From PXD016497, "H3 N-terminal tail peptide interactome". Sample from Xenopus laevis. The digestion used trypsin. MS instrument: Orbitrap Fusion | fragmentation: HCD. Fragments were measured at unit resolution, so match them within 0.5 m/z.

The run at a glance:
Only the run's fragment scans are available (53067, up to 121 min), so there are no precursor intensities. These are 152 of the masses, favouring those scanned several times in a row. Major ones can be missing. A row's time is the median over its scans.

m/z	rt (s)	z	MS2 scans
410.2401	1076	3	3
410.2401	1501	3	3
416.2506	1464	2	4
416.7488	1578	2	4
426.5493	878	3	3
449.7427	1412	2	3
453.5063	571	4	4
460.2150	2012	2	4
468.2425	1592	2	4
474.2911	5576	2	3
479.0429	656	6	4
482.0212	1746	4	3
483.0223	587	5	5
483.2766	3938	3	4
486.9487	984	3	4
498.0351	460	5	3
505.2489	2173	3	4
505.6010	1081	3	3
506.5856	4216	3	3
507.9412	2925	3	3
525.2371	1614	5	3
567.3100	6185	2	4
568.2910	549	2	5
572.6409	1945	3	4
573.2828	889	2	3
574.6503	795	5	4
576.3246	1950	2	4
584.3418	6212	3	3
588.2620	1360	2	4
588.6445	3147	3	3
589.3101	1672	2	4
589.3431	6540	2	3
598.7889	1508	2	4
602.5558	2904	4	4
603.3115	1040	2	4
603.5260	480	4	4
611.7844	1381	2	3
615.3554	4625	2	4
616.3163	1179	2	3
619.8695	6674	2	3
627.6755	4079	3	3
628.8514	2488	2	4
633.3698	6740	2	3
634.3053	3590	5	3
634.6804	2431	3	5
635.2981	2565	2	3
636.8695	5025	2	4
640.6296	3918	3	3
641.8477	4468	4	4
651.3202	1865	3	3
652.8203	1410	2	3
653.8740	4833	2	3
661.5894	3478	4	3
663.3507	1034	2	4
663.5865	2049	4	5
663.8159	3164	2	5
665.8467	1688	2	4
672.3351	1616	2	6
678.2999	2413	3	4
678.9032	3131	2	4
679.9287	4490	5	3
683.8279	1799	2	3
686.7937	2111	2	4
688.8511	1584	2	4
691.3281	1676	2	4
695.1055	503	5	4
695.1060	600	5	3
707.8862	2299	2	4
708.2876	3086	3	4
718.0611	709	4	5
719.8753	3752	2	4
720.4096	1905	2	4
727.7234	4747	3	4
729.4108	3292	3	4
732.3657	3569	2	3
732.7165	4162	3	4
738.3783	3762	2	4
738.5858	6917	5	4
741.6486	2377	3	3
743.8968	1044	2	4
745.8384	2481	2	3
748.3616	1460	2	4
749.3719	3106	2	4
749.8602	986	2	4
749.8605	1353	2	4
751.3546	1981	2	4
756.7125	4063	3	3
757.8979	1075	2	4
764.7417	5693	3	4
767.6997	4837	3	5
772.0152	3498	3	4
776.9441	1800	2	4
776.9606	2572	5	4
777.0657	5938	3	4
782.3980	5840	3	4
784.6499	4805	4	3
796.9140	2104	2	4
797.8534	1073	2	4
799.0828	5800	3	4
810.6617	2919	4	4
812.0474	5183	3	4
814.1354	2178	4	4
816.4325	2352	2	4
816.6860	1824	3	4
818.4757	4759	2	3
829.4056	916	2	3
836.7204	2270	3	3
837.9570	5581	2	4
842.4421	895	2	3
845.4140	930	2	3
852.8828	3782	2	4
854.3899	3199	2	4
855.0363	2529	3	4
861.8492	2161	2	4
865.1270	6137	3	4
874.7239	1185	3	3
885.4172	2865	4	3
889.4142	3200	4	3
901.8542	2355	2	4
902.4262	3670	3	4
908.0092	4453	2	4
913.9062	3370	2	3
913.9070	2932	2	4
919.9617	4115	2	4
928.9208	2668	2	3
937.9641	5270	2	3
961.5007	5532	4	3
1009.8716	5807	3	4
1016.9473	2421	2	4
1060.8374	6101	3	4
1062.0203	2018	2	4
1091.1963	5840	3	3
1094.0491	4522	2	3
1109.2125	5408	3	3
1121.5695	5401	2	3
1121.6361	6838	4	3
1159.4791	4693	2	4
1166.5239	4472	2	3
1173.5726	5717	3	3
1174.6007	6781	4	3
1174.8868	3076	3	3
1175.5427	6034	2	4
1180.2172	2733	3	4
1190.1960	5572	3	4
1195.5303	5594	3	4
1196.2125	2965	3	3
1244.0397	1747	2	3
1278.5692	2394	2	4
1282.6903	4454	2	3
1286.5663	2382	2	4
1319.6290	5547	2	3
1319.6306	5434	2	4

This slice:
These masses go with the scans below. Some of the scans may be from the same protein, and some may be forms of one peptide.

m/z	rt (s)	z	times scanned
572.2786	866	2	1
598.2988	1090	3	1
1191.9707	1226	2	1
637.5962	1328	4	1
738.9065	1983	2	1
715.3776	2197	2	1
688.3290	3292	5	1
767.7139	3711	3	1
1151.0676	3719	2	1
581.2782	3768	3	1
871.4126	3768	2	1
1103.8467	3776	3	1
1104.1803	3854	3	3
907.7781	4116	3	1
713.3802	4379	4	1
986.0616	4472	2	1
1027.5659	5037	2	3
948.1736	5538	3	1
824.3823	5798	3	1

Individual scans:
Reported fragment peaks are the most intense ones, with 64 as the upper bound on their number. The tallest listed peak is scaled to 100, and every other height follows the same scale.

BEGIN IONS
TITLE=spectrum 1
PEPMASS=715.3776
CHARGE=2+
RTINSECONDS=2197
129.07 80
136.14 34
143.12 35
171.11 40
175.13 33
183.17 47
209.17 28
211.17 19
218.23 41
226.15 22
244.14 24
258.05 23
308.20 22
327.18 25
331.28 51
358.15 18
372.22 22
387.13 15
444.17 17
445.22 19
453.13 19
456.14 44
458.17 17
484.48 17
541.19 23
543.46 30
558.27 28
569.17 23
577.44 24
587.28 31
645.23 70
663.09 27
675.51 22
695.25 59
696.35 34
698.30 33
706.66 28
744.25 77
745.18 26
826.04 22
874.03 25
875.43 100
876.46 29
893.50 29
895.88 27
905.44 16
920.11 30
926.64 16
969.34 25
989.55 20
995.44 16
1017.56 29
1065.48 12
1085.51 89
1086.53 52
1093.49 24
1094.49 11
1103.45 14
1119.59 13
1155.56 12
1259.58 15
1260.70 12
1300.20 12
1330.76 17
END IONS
Fragment annotation: a2+ at 143.12 | b2+ at 171.11 | y1+ at 175.13 | b3+ at 258.05 | b4-H2O+ at 327.18 | y4+ at 444.17 | y5-NH3+ at 541.19 | y10++ at 543.46 | y5+ at 558.27 | y11++ at 587.28 | y6+ at 645.23 | y7+ at 744.25 | y7+ isotope at 745.18 | y8+ at 875.43 | y8+ isotope at 876.46 | b11-H2O+ at 1065.48 | y10+ at 1085.51 | y10+ isotope at 1086.53 | y11-NH3+ at 1155.56 | y12+ at 1259.58 | y12+ isotope at 1260.70 | y13+ at 1330.76
Candidate: VASSPIMVSNPATR, 99%
Protein: Host cell factor 1 (hcfc1.S, Q640G9)

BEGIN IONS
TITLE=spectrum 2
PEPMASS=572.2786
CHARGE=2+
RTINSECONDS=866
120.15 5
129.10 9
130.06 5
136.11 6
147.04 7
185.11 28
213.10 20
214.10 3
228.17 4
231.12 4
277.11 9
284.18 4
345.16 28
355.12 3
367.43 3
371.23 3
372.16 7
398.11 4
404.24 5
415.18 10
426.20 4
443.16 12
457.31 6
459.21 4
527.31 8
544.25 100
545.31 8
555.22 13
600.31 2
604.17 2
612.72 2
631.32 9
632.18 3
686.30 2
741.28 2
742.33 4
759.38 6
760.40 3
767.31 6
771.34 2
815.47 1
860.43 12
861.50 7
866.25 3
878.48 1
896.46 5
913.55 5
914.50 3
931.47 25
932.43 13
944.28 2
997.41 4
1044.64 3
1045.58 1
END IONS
Fragment annotation: none made
Candidate: unknown

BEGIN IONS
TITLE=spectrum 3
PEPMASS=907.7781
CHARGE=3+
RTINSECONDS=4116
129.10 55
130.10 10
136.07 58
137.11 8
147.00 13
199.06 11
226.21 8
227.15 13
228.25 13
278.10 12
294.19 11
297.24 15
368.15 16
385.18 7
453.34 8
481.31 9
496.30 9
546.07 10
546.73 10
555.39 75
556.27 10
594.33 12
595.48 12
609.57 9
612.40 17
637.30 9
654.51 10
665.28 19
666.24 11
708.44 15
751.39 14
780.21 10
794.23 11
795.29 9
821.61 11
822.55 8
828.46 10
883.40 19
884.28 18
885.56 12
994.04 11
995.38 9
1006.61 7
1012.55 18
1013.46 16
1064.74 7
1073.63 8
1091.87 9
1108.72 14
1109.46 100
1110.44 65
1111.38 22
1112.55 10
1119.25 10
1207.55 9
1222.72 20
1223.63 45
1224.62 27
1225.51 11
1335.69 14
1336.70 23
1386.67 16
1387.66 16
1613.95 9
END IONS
Fragment annotation: y1-H2O+ at 129.10 | Imm-Y at 136.07 | y1+ at 147.00 | y2+ at 294.19 | a3+ at 297.24 | a5+ at 496.30 | y10++ at 555.39 | b6+ at 595.48 | y6+ at 665.28 | b7+ at 708.44 | y7+ at 780.21 | b8+ at 821.61 | y8+ at 883.40 | y9-NH3+ at 995.38 | y9+ at 1012.55 | y10+ at 1109.46 | y10+ isotope at 1110.44 | b12+ at 1222.72 | y11+ at 1223.63 | y11+ isotope at 1224.62 | b13+ at 1335.69 | y12+ at 1386.67 | y12+ isotope at 1387.66
Candidate: VKPAQALIDNDGLYNPECDTNGVFK, 99%
Protein: Thyroglobulin type-1 domain-containing protein (XELAEV_18028769mg, A0A974CS18)

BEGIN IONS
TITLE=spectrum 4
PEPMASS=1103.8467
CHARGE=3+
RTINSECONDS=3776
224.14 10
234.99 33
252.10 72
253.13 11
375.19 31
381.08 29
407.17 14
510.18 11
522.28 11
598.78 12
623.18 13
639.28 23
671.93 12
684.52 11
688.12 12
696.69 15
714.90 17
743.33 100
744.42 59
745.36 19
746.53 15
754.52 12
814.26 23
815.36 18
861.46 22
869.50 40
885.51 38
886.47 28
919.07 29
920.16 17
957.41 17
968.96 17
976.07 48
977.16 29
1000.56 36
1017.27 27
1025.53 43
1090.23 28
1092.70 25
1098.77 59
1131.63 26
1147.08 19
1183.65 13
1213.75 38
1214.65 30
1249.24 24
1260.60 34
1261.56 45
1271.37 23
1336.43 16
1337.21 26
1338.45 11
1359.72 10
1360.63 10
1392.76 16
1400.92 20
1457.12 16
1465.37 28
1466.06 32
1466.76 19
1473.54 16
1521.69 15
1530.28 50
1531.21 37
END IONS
Fragment annotation: a2+ at 224.14 | b2+ at 252.10 | y3+ at 375.19 | b3+ at 381.08 | b4+ at 510.18 | b5+ at 639.28 | y7+ at 743.33 | y7+ isotope at 744.42 | b16++ at 869.50 | y9+ at 885.51 | b17++ at 919.07 | b18++ at 976.07 | y10+ at 1000.56 | b19++ at 1025.53 | b20++ at 1090.23 | y11+ at 1131.63 | y24++ at 1213.75 | y12+ at 1260.60 | y26++ at 1336.43 | y13+ at 1359.72 | y27++ at 1400.92 | y28++ at 1465.37
Candidate: NHEEEMNALRGQVGGDVNVEMDAAPGVDLSR, 99%
Protein: Keratin, type I cytoskeletal 14 (KRT14, P02533, Homo sapiens) (or a close relative), a common contaminant

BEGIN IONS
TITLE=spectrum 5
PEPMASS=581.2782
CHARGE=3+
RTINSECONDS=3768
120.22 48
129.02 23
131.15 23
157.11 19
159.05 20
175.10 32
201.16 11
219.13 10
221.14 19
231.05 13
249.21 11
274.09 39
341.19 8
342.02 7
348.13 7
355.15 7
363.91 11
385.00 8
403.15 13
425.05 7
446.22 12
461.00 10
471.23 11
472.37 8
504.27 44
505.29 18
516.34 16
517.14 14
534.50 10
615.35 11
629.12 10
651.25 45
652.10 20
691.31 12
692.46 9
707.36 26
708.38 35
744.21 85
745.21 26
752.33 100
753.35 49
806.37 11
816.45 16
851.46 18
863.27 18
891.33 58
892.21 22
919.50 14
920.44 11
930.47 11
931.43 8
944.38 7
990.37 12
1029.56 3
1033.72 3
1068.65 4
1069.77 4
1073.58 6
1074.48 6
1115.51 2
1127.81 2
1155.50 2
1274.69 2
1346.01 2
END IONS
Fragment annotation: Imm-F at 120.22 | y1-H2O+ at 157.11 | y1+ at 175.10 | y2+ at 274.09 | y3+ at 403.15 | b8++ at 446.22 | b4+ at 471.23 | y4+ at 504.27 | y4+ isotope at 505.29 | b6+ at 629.12 | y5+ at 651.25 | y5+ isotope at 652.10 | b7+ at 744.21 | b7+ isotope at 745.21 | y6+ at 752.33 | y6+ isotope at 753.35 | y7+ at 851.46 | b8+ at 891.33 | b8+ isotope at 892.21 | b9+ at 990.37
Candidate: HGFETGDFVTFTEVR, 99%
Protein: E1 ubiquitin-activating enzyme (uba1a, Q801S7)

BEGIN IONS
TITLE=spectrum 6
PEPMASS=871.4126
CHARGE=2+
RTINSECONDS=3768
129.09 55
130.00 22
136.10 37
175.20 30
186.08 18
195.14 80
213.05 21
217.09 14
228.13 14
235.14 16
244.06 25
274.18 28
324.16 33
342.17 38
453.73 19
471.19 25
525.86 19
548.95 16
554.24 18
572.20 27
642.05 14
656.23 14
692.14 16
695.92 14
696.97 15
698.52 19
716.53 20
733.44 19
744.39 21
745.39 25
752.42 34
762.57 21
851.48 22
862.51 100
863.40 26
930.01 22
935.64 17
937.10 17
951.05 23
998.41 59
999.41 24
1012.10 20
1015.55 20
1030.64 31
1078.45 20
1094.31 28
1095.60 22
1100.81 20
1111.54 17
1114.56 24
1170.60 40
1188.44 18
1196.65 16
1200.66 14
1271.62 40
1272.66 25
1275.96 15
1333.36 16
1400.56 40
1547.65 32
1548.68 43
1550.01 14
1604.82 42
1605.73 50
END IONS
The same neutral mass as scan 5, at another charge and at about the same time. The peaks in common include that scan's b4+, b7+, y1+, y2+, y6+ and y7+.
Fragment annotation: y1+ at 175.20 | b2+ at 195.14 | y2+ at 274.18 | b3-H2O+ at 324.16 | b3+ at 342.17 | b4+ at 471.19 | b5-H2O+ at 554.24 | b5+ at 572.20 | b7+ at 744.39 | y6+ at 752.42 | y7+ at 851.48 | parent-H2O++ at 862.51 | y8+ at 998.41 | y8+ isotope at 999.41 | y9-H2O+ at 1095.60 | y10+ at 1170.60 | y11+ at 1271.62 | y11+ isotope at 1272.66 | y12+ at 1400.56 | y13+ at 1547.65 | y14+ at 1604.82 | y14+ isotope at 1605.73
Candidate: HGFETGDFVTFTEVR, 99%
Protein: E1 ubiquitin-activating enzyme (uba1a, Q801S7)

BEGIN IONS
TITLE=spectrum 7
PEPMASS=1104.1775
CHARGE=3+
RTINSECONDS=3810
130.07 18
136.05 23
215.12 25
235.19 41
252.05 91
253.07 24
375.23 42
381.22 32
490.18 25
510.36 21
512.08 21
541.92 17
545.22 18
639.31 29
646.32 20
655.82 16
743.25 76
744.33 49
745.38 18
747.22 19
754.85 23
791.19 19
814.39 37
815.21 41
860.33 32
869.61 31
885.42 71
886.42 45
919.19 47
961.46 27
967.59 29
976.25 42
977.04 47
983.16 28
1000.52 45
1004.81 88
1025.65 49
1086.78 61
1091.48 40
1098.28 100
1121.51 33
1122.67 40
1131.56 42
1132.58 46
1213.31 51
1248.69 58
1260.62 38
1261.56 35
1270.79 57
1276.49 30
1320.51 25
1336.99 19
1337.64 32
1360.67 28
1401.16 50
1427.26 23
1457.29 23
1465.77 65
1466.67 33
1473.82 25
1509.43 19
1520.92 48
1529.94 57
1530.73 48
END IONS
Fragment annotation: b2+ at 252.05 | y3+ at 375.23 | b3+ at 381.22 | y4+ at 490.18 | b15+++ at 541.92 | b5+ at 639.31 | y6+ at 646.32 | y7+ at 743.25 | b13++ at 754.85 | y8+ at 814.39 | b16++ at 869.61 | y9+ at 885.42 | y9+ isotope at 886.42 | b17++ at 919.19 | b18++ at 976.25 | y10+ at 1000.52 | b19++ at 1025.65 | y22++ at 1121.51 | y11+ at 1131.56 | b22++ or y24++ at 1213.31 | b23++ at 1248.69 | y12+ at 1260.62 | y12+ isotope at 1261.56 | y25++ at 1270.79 | y27++ at 1401.16 | y14+ at 1473.82 | y29++ at 1529.94
Candidate: NHEEEMNALRGQVGGDVNVEMDAAPGVDLSR selected as M+1, 50%; alternatively NHEEEMN[+0.9840]ALRGQVGGDVNVEMDAAPGVDLSR, 20%; alternatively NHEEEMLALRGQTGGDVNVEMDAAPGVDLSR, 5%
Protein: Keratin, type I cytoskeletal 14 (KRT14, P02533, Homo sapiens) (or a close relative), a common contaminant, if the peptide is right

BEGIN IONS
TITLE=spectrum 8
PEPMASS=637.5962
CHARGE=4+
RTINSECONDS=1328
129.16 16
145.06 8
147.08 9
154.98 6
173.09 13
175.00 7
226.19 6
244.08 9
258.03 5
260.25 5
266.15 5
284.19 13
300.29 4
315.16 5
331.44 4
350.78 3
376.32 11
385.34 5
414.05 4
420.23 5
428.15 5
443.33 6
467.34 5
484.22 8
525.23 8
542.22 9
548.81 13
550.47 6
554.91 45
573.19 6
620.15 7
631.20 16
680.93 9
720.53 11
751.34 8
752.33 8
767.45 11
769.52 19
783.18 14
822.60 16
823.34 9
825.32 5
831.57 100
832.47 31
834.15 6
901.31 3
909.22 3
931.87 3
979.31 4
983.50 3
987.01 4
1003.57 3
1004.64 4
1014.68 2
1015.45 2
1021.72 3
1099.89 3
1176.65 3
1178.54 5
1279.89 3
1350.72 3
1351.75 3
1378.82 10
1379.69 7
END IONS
Fragment annotation: y1-H2O+ at 129.16 | a2+ at 145.06 | y1+ at 147.08 | b2-H2O+ at 154.98 | b2+ at 173.09 | b3+ at 244.08 | y2-H2O+ at 266.15 | y2+ at 284.19 | b4+ at 315.16 | b5+ at 443.33 | y4+ at 484.22 | b6-NH3+ at 525.23 | b6+ at 542.22 | y15+++ at 554.91 | y14++ at 783.18 | y15-H2O++ at 822.60 | y15++ at 831.57 | b11+ at 983.50 | y19++ at 1003.57
Candidate: TAAAQVGTSVPGSNTQNRPIITVHK, 90%
Protein: Host cell factor 1 (hcfc1.S, Q640G9)

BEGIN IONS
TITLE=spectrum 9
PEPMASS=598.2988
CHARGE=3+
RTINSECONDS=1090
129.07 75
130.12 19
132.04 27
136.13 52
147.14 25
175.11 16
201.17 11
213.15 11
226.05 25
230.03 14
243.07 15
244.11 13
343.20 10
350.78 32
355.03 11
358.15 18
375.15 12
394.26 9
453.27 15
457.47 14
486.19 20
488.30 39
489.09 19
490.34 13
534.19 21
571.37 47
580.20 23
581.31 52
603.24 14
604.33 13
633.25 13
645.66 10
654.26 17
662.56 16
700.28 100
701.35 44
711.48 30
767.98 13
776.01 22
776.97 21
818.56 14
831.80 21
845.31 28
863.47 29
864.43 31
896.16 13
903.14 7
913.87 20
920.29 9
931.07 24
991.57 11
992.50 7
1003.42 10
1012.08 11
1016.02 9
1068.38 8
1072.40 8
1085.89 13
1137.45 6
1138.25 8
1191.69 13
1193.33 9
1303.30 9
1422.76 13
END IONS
Fragment annotation: Imm-Y at 136.13 | y1+ at 175.11 | b2-NH3+ at 226.05 | b2+ at 243.07 | y6++ at 350.78 | b3-NH3+ at 355.03 | y3+ at 375.15 | b4+ at 486.19 | y4+ at 488.30 | y5+ at 603.24 | y11++ at 654.26 | y6+ at 700.28 | y12++ at 711.48 | y13++ at 776.01 | y7+ at 863.47 | y8+ at 991.57 | y8+ isotope at 992.50
Candidate: NQENNTTKYPDIISR, 99%
Protein: DNA ligase 1 (lig1, P51892)

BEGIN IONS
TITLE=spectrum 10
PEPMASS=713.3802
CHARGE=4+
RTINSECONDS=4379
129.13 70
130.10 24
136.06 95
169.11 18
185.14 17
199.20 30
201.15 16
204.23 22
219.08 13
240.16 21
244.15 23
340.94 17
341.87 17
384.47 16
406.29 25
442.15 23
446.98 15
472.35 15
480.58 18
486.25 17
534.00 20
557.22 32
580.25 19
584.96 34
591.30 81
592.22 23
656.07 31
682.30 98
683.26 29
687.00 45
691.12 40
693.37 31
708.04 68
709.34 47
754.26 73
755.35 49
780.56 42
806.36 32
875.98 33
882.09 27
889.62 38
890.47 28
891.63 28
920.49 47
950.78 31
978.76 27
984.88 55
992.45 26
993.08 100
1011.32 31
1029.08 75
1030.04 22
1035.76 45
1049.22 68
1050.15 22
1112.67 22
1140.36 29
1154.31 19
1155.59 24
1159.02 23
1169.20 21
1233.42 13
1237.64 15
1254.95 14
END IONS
Fragment annotation: y1-H2O+ at 129.13 | Imm-Y at 136.06 | a2+ at 201.15 | y2+ at 204.23 | b6++ at 341.87 | y4+ at 406.29 | b8++ at 442.15 | y5+ at 534.00 | y6+ at 591.30 | y6+ isotope at 592.22 | b6+ at 682.30 | b6+ isotope at 683.26 | b12++ at 691.12 | y7+ at 754.26 | y16++ at 920.49 | y17++ at 984.88 | b17++ at 992.45 | b9+ at 1011.32 | b18++ at 1049.22 | b10+ at 1140.36 | b20++ at 1159.02 | y22++ at 1233.42
Candidate: IDRPEAISEEKLREIFGLYGQTTGK, 99%
Protein: small monomeric GTPase (XELAEV_18034851mg, A0A974CET0)

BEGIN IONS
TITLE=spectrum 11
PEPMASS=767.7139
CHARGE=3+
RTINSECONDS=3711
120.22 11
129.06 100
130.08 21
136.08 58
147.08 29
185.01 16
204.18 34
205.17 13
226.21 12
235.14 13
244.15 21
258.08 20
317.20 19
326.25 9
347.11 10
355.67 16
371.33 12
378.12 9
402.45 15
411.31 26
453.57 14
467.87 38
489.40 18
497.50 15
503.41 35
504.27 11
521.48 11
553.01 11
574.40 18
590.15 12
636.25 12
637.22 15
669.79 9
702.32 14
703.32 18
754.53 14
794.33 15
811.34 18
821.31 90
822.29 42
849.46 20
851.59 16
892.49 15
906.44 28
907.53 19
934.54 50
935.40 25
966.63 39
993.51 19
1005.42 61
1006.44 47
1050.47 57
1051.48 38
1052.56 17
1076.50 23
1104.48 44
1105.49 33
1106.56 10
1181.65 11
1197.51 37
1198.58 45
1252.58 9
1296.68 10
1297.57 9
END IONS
Fragment annotation: y1-H2O+ at 129.06 | Imm-Y at 136.08 | y1+ at 147.08 | b2-NH3+ at 185.01 | y2+ at 204.18 | y3+ at 317.20 | b6++ at 347.11 | b7++ at 411.31 | b8++ at 467.87 | y9++ at 497.50 | b9++ at 503.41 | b10++ at 553.01 | y5+ at 574.40 | b5+ at 636.25 | y6+ at 702.32 | b7+ at 821.31 | b7+ isotope at 822.29 | y7+ at 849.46 | y8+ at 906.44 | y8+ isotope at 907.53 | b8+ at 934.54 | b8+ isotope at 935.40 | y9+ at 993.51 | b9+ at 1005.42 | b9+ isotope at 1006.44 | y10+ or y19++ at 1050.47 | b10+ at 1104.48 | b10+ isotope at 1105.49 | y11+ at 1197.51 | y12+ at 1296.68 | y12+ isotope at 1297.57
Candidate: NSRYDGQIAVFGSGFQEQLGK, 99%
Protein: E1 ubiquitin-activating enzyme (uba1a, Q801S7)

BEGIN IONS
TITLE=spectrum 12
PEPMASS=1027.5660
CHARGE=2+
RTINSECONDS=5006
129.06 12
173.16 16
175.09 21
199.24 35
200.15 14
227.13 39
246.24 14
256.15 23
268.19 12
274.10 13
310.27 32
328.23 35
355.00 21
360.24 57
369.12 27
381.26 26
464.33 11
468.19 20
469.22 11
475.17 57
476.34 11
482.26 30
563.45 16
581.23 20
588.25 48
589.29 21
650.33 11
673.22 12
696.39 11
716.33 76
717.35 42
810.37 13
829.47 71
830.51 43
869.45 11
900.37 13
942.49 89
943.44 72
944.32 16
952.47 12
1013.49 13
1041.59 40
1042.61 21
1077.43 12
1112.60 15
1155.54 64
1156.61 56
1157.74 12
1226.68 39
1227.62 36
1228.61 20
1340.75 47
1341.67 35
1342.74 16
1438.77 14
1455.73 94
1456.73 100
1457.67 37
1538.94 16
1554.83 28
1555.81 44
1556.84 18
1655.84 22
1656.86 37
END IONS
Fragment annotation: y1+ at 175.09 | a2+ at 199.24 | b2+ at 227.13 | y2+ at 246.24 | b3-H2O+ at 310.27 | b3+ at 328.23 | y3+ at 360.24 | b4-H2O+ at 381.26 | y4+ at 475.17 | y4+ isotope at 476.34 | b5-H2O+ at 482.26 | b6-H2O+ at 581.23 | y5+ at 588.25 | y5+ isotope at 589.29 | b7-H2O+ at 696.39 | y6+ at 716.33 | y6+ isotope at 717.35 | b8-H2O+ at 810.37 | y7+ at 829.47 | y7+ isotope at 830.51 | y8+ at 942.49 | b10+ at 1013.49 | y9+ at 1041.59 | y9+ isotope at 1042.61 | b11+ at 1112.60 | y10+ at 1155.54 | y10+ isotope at 1156.61 | y11+ at 1226.68 | y11+ isotope at 1227.62 | y12+ at 1340.75 | y12+ isotope at 1341.67 | a14+ or y13-NH3+ at 1438.77 | y13+ at 1455.73 | y13+ isotope at 1456.73 | y14+ at 1554.83 | y15+ at 1655.84
Candidate: ILTATVDNANVLLQIDNAR, 99%
Protein: Keratin, type I cytoskeletal 14 (KRT14, P02533, Homo sapiens) (or a close relative), a common contaminant

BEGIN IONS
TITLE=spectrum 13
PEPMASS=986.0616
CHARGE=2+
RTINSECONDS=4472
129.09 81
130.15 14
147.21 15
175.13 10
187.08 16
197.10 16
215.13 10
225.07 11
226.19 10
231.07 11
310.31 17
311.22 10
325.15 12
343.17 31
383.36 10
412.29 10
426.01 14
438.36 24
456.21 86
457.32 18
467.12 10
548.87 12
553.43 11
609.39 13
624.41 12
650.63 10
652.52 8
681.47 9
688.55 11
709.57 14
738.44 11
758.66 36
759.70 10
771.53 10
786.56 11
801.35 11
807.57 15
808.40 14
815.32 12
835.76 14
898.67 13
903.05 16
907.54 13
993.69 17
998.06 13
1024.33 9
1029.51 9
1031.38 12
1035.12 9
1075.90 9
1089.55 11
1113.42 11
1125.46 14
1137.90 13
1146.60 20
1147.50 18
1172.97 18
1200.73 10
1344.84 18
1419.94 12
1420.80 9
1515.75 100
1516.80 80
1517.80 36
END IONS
Fragment annotation: y1-H2O+ at 129.09 | y1+ at 147.21 | a2+ at 187.08 | b2-H2O+ at 197.10 | b2+ at 215.13 | y2+ at 310.31 | b3-H2O+ at 325.15 | b3+ at 343.17 | b4-H2O+ at 438.36 | b4+ at 456.21 | b4+ isotope at 457.32 | b5+ at 553.43 | y5+ at 609.39 | y12++ at 681.47 | y14++ at 758.66 | y7+ or b8-H2O+ at 807.57 | y10+ at 1146.60 | b13-H2O+ at 1344.84 | y14+ at 1515.75 | y14+ isotope at 1516.80
Candidate: TLKLPGSQPLEVVEAVYK, 99%
Protein: E1 ubiquitin-activating enzyme (uba1a, Q801S7)

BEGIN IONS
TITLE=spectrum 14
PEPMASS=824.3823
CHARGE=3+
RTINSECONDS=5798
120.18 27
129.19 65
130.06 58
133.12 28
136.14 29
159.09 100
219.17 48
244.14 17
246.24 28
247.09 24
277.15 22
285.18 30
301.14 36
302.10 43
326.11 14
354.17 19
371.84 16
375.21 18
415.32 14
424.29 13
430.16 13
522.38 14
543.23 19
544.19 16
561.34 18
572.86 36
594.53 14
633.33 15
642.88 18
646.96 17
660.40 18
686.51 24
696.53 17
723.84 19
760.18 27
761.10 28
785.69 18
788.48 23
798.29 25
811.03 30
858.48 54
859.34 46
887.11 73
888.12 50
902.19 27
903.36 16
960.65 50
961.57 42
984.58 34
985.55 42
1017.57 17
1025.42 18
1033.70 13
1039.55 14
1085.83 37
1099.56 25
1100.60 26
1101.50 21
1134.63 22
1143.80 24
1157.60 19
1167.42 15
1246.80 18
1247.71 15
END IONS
Fragment annotation: Imm-F at 120.18 | y1-H2O+ at 129.19 | Imm-W at 159.09 | y2+ at 246.24 | b2+ at 302.10 | y3+ at 375.21 | b5-H2O+ or y4-H2O+ at 543.23 | y4+ at 561.34 | y5+ at 660.40 | y12++ at 785.69 | y6+ at 788.48 | b8+ at 902.19 | b8+ isotope at 903.36 | y8+ at 984.58 | b9+ at 1039.55 | y18++ at 1085.83 | y9+ at 1099.56 | y10+ at 1246.80 | y10+ isotope at 1247.71
Candidate: WDSATEPDHWFDPVQVWEVK, 99%
Protein: DNA ligase 1 (lig1, P51892)

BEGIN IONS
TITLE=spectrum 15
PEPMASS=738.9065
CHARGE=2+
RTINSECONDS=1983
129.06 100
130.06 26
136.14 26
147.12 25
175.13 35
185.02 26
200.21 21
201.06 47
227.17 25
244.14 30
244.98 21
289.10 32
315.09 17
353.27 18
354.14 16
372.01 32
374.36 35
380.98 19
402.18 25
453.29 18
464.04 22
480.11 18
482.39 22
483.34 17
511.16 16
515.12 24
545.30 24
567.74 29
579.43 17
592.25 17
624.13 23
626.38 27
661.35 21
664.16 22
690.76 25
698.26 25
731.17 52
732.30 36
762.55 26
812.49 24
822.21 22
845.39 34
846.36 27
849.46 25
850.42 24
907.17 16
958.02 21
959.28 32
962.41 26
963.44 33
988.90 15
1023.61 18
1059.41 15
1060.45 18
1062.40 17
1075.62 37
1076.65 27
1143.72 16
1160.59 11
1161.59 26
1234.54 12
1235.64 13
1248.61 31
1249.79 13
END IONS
Fragment annotation: y1-H2O+ at 129.06 | Imm-Y at 136.14 | y1+ at 147.12 | b2+ at 175.13 | y2-NH3+ at 227.17 | y2+ at 244.14 | b3+ at 289.10 | b4+ at 402.18 | b5+ at 515.12 | y7+ at 849.46 | y8+ at 962.41 | y9+ at 1075.62 | y9+ isotope at 1076.65
Candidate: SSNILLDQAYKPK, 99%
Protein: Interleukin-1 receptor-associated kinase 1 isoform X1 (irak1.L, A0A8J0U7L3)

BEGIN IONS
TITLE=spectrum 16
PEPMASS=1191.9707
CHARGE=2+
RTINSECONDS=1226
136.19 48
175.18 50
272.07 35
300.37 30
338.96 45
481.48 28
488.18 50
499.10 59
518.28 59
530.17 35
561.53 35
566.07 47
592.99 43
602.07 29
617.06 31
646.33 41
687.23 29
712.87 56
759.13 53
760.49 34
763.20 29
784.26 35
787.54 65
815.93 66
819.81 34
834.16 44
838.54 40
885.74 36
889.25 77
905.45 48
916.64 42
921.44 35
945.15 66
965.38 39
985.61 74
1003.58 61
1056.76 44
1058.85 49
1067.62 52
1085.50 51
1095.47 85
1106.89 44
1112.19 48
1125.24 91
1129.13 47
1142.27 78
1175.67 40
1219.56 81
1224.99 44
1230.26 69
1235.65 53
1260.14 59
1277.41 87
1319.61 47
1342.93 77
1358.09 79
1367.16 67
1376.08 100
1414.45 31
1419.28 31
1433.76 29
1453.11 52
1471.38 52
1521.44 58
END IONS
Fragment annotation: none made
Candidate: no confident match

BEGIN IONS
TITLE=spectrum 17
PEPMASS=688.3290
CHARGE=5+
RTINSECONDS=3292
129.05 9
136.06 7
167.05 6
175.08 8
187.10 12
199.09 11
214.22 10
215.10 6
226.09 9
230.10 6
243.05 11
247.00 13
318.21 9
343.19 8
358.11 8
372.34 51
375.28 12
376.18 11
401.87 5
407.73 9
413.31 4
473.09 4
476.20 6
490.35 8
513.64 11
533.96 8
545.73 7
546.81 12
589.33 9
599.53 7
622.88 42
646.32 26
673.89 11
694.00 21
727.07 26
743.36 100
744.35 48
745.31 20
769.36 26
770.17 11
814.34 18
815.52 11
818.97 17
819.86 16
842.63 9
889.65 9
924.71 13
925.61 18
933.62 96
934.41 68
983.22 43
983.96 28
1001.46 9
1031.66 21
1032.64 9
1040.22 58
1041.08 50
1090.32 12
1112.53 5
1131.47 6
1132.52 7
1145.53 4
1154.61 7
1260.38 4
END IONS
Relative to scan 4, this peptide measures about 128.09 Da heavier. Recurring here: that scan's y3+, y7+, y11+ and y12+. Shifted by that mass, divided by the ion's charge: that scan's b16++ to 933.62 (b17++ here), b17++ to 983.22 (b18++ here), b18++ to 1040.22 (b19++ here).
Fragment annotation: y1+ at 175.08 | b2-NH3+ at 226.09 | b2+ at 243.05 | y3-NH3+ at 358.11 | y7++ at 372.34 | y3+ at 375.28 | y8++ at 407.73 | y4-NH3+ at 473.09 | y4+ at 490.35 | y5+ at 589.33 | b17+++ at 622.88 | y6+ at 646.32 | b19+++ at 694.00 | y7+ at 743.36 | y7+ isotope at 744.35 | b13++ at 769.36 | y8+ at 814.34 | y8+ isotope at 815.52 | b14++ at 818.97 | b17++ at 933.62 | b18++ at 983.22 | b19++ at 1040.22 | y22-H2O++ at 1112.53 | y11+ at 1131.47 | y12+ at 1260.38
Candidate: KNHEEEMNALRGQVGGDVNVEMDAAPGVDLSR, 99%
Protein: Keratin, type I cytoskeletal 14 (KRT14, P02533, Homo sapiens) (or a close relative), a common contaminant

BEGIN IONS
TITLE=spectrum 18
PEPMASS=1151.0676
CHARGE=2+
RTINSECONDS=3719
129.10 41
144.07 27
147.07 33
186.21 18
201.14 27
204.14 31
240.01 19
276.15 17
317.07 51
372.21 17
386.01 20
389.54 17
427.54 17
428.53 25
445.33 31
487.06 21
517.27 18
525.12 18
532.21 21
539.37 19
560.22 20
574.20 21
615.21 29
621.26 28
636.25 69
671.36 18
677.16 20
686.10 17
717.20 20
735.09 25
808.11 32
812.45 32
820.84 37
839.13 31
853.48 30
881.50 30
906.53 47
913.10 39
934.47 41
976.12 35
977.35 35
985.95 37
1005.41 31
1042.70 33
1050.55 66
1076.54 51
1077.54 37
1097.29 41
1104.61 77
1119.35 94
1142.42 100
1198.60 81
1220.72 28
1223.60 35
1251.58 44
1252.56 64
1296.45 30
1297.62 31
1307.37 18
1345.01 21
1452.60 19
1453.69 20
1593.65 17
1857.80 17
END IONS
Same neutral mass as scan 11, at another charge and at about the same time. Recurring here: that scan's b8+, b9+, b10+, y1+, y2+, y3+, y5+ and y8+.
Fragment annotation: y1-H2O+ at 129.10 | y1+ at 147.07 | y2-H2O+ at 186.21 | y2+ at 204.14 | y3+ at 317.07 | y4+ at 445.33 | y5+ at 574.20 | b5+ at 636.25 | y8+ at 906.53 | b8+ at 934.47 | b9+ at 1005.41 | y10+ at 1050.55 | b10+ at 1104.61 | parent-H2O++ at 1142.42 | b11+ at 1251.58 | b14+ at 1452.60 | b14+ isotope at 1453.69
Candidate: NSRYDGQIAVFGSGFQEQLGK, 99%
Protein: E1 ubiquitin-activating enzyme (uba1a, Q801S7)

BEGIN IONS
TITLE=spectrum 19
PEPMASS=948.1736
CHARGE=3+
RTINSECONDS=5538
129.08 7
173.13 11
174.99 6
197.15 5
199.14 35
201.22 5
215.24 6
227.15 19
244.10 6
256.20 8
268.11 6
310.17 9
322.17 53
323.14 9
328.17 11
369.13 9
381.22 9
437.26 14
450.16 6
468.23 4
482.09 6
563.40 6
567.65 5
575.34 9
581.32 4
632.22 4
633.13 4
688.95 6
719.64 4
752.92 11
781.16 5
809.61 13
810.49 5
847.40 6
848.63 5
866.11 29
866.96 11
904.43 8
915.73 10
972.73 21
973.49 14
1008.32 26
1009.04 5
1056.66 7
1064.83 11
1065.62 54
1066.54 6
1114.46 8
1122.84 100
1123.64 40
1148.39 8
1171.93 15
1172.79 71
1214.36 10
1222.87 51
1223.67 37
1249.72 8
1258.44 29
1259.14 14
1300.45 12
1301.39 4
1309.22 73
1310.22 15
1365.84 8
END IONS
Relative to scan 12, the neutral mass is about 788.38 Da heavier. Shared peaks include that scan's b2+, b3+ and y1+. Moved by the same mass: scan 12's y3+ to 1148.39 (y10+ here).
Fragment annotation: y1+ at 174.99 | a2+ at 199.14 | b2+ at 227.15 | b3-H2O+ at 310.17 | y2+ at 322.17 | b3+ at 328.17 | b4-H2O+ at 381.22 | y3+ at 437.26 | b6-H2O+ at 581.32 | y11++ at 632.22 | y12++ at 688.95 | y13++ at 752.92 | y14++ at 809.61 | y15++ at 866.11 | y16++ at 915.73 | y17++ at 972.73 | y18++ at 1008.32 | y19++ at 1064.83 | y20++ at 1122.84 | y10+ at 1148.39 | y21++ at 1171.93 | y22++ at 1222.87 | y23++ at 1258.44
Candidate: ILTATVDNANVLLQIDNARLAADDFR, 99%
Protein: Keratin, type I cytoskeletal 14 (KRT14, P02533, Homo sapiens) (or a close relative), a common contaminant

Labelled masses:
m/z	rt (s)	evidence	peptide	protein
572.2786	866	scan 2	unlabelled	-
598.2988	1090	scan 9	NQENNTTKYPDIISR	lig1
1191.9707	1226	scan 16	unlabelled	-
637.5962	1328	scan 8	TAAAQVGTSVPGSNTQNRPIITVHK	hcfc1.S
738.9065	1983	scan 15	SSNILLDQAYKPK	irak1.L
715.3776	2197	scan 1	VASSPIMVSNPATR	hcfc1.S
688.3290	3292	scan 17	KNHEEEMNALRGQVGGDVNVEMDAAPGVDLSR	KRT14 of Homo sapiens (or a close relative), a contaminant
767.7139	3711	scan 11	NSRYDGQIAVFGSGFQEQLGK	uba1a
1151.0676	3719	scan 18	NSRYDGQIAVFGSGFQEQLGK	uba1a
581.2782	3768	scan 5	HGFETGDFVTFTEVR	uba1a
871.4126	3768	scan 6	HGFETGDFVTFTEVR	uba1a
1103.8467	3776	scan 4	NHEEEMNALRGQVGGDVNVEMDAAPGVDLSR	KRT14 of Homo sapiens (or a close relative), a contaminant
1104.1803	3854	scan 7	NHEEEMNALRGQVGGDVNVEMDAAPGVDLSR selected as M+1 (only a guess)	KRT14 of Homo sapiens (or a close relative), a contaminant, if the peptide is right
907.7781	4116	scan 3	VKPAQALIDNDGLYNPECDTNGVFK	Thyroglobulin type-1 domain-containing protein (A0A974CS18)
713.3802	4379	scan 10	IDRPEAISEEKLREIFGLYGQTTGK	small monomeric GTPase (A0A974CET0)
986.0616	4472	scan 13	TLKLPGSQPLEVVEAVYK	uba1a
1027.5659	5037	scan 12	ILTATVDNANVLLQIDNAR	KRT14 of Homo sapiens (or a close relative), a contaminant
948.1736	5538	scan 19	ILTATVDNANVLLQIDNARLAADDFR	KRT14 of Homo sapiens (or a close relative), a contaminant
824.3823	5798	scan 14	WDSATEPDHWFDPVQVWEVK	lig1

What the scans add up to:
- Scans 1 and 8: 2 peptides of Host cell factor 1 (hcfc1.S, Q640G9). These scans cover residues 591-604 and 608-632 of its 2101 residues.
- Scans 4, 12, 17 and 19: 4 peptides of Keratin, type I cytoskeletal 14 (KRT14, P02533, Homo sapiens), a common contaminant. These scans cover residues 176-201 and 251-282 of its 472 residues. Scan 7 may belong here too.
- Scans 5, 6, 11, 13 and 18: 3 peptides of E1 ubiquitin-activating enzyme (uba1a, Q801S7). These scans cover residues 239-253, 449-469 and 677-694 of its 1059 residues.
- Scans 9 and 14: 2 peptides of DNA ligase 1 (lig1, P51892). These scans cover residues 743-757 and 979-998 of its 1070 residues.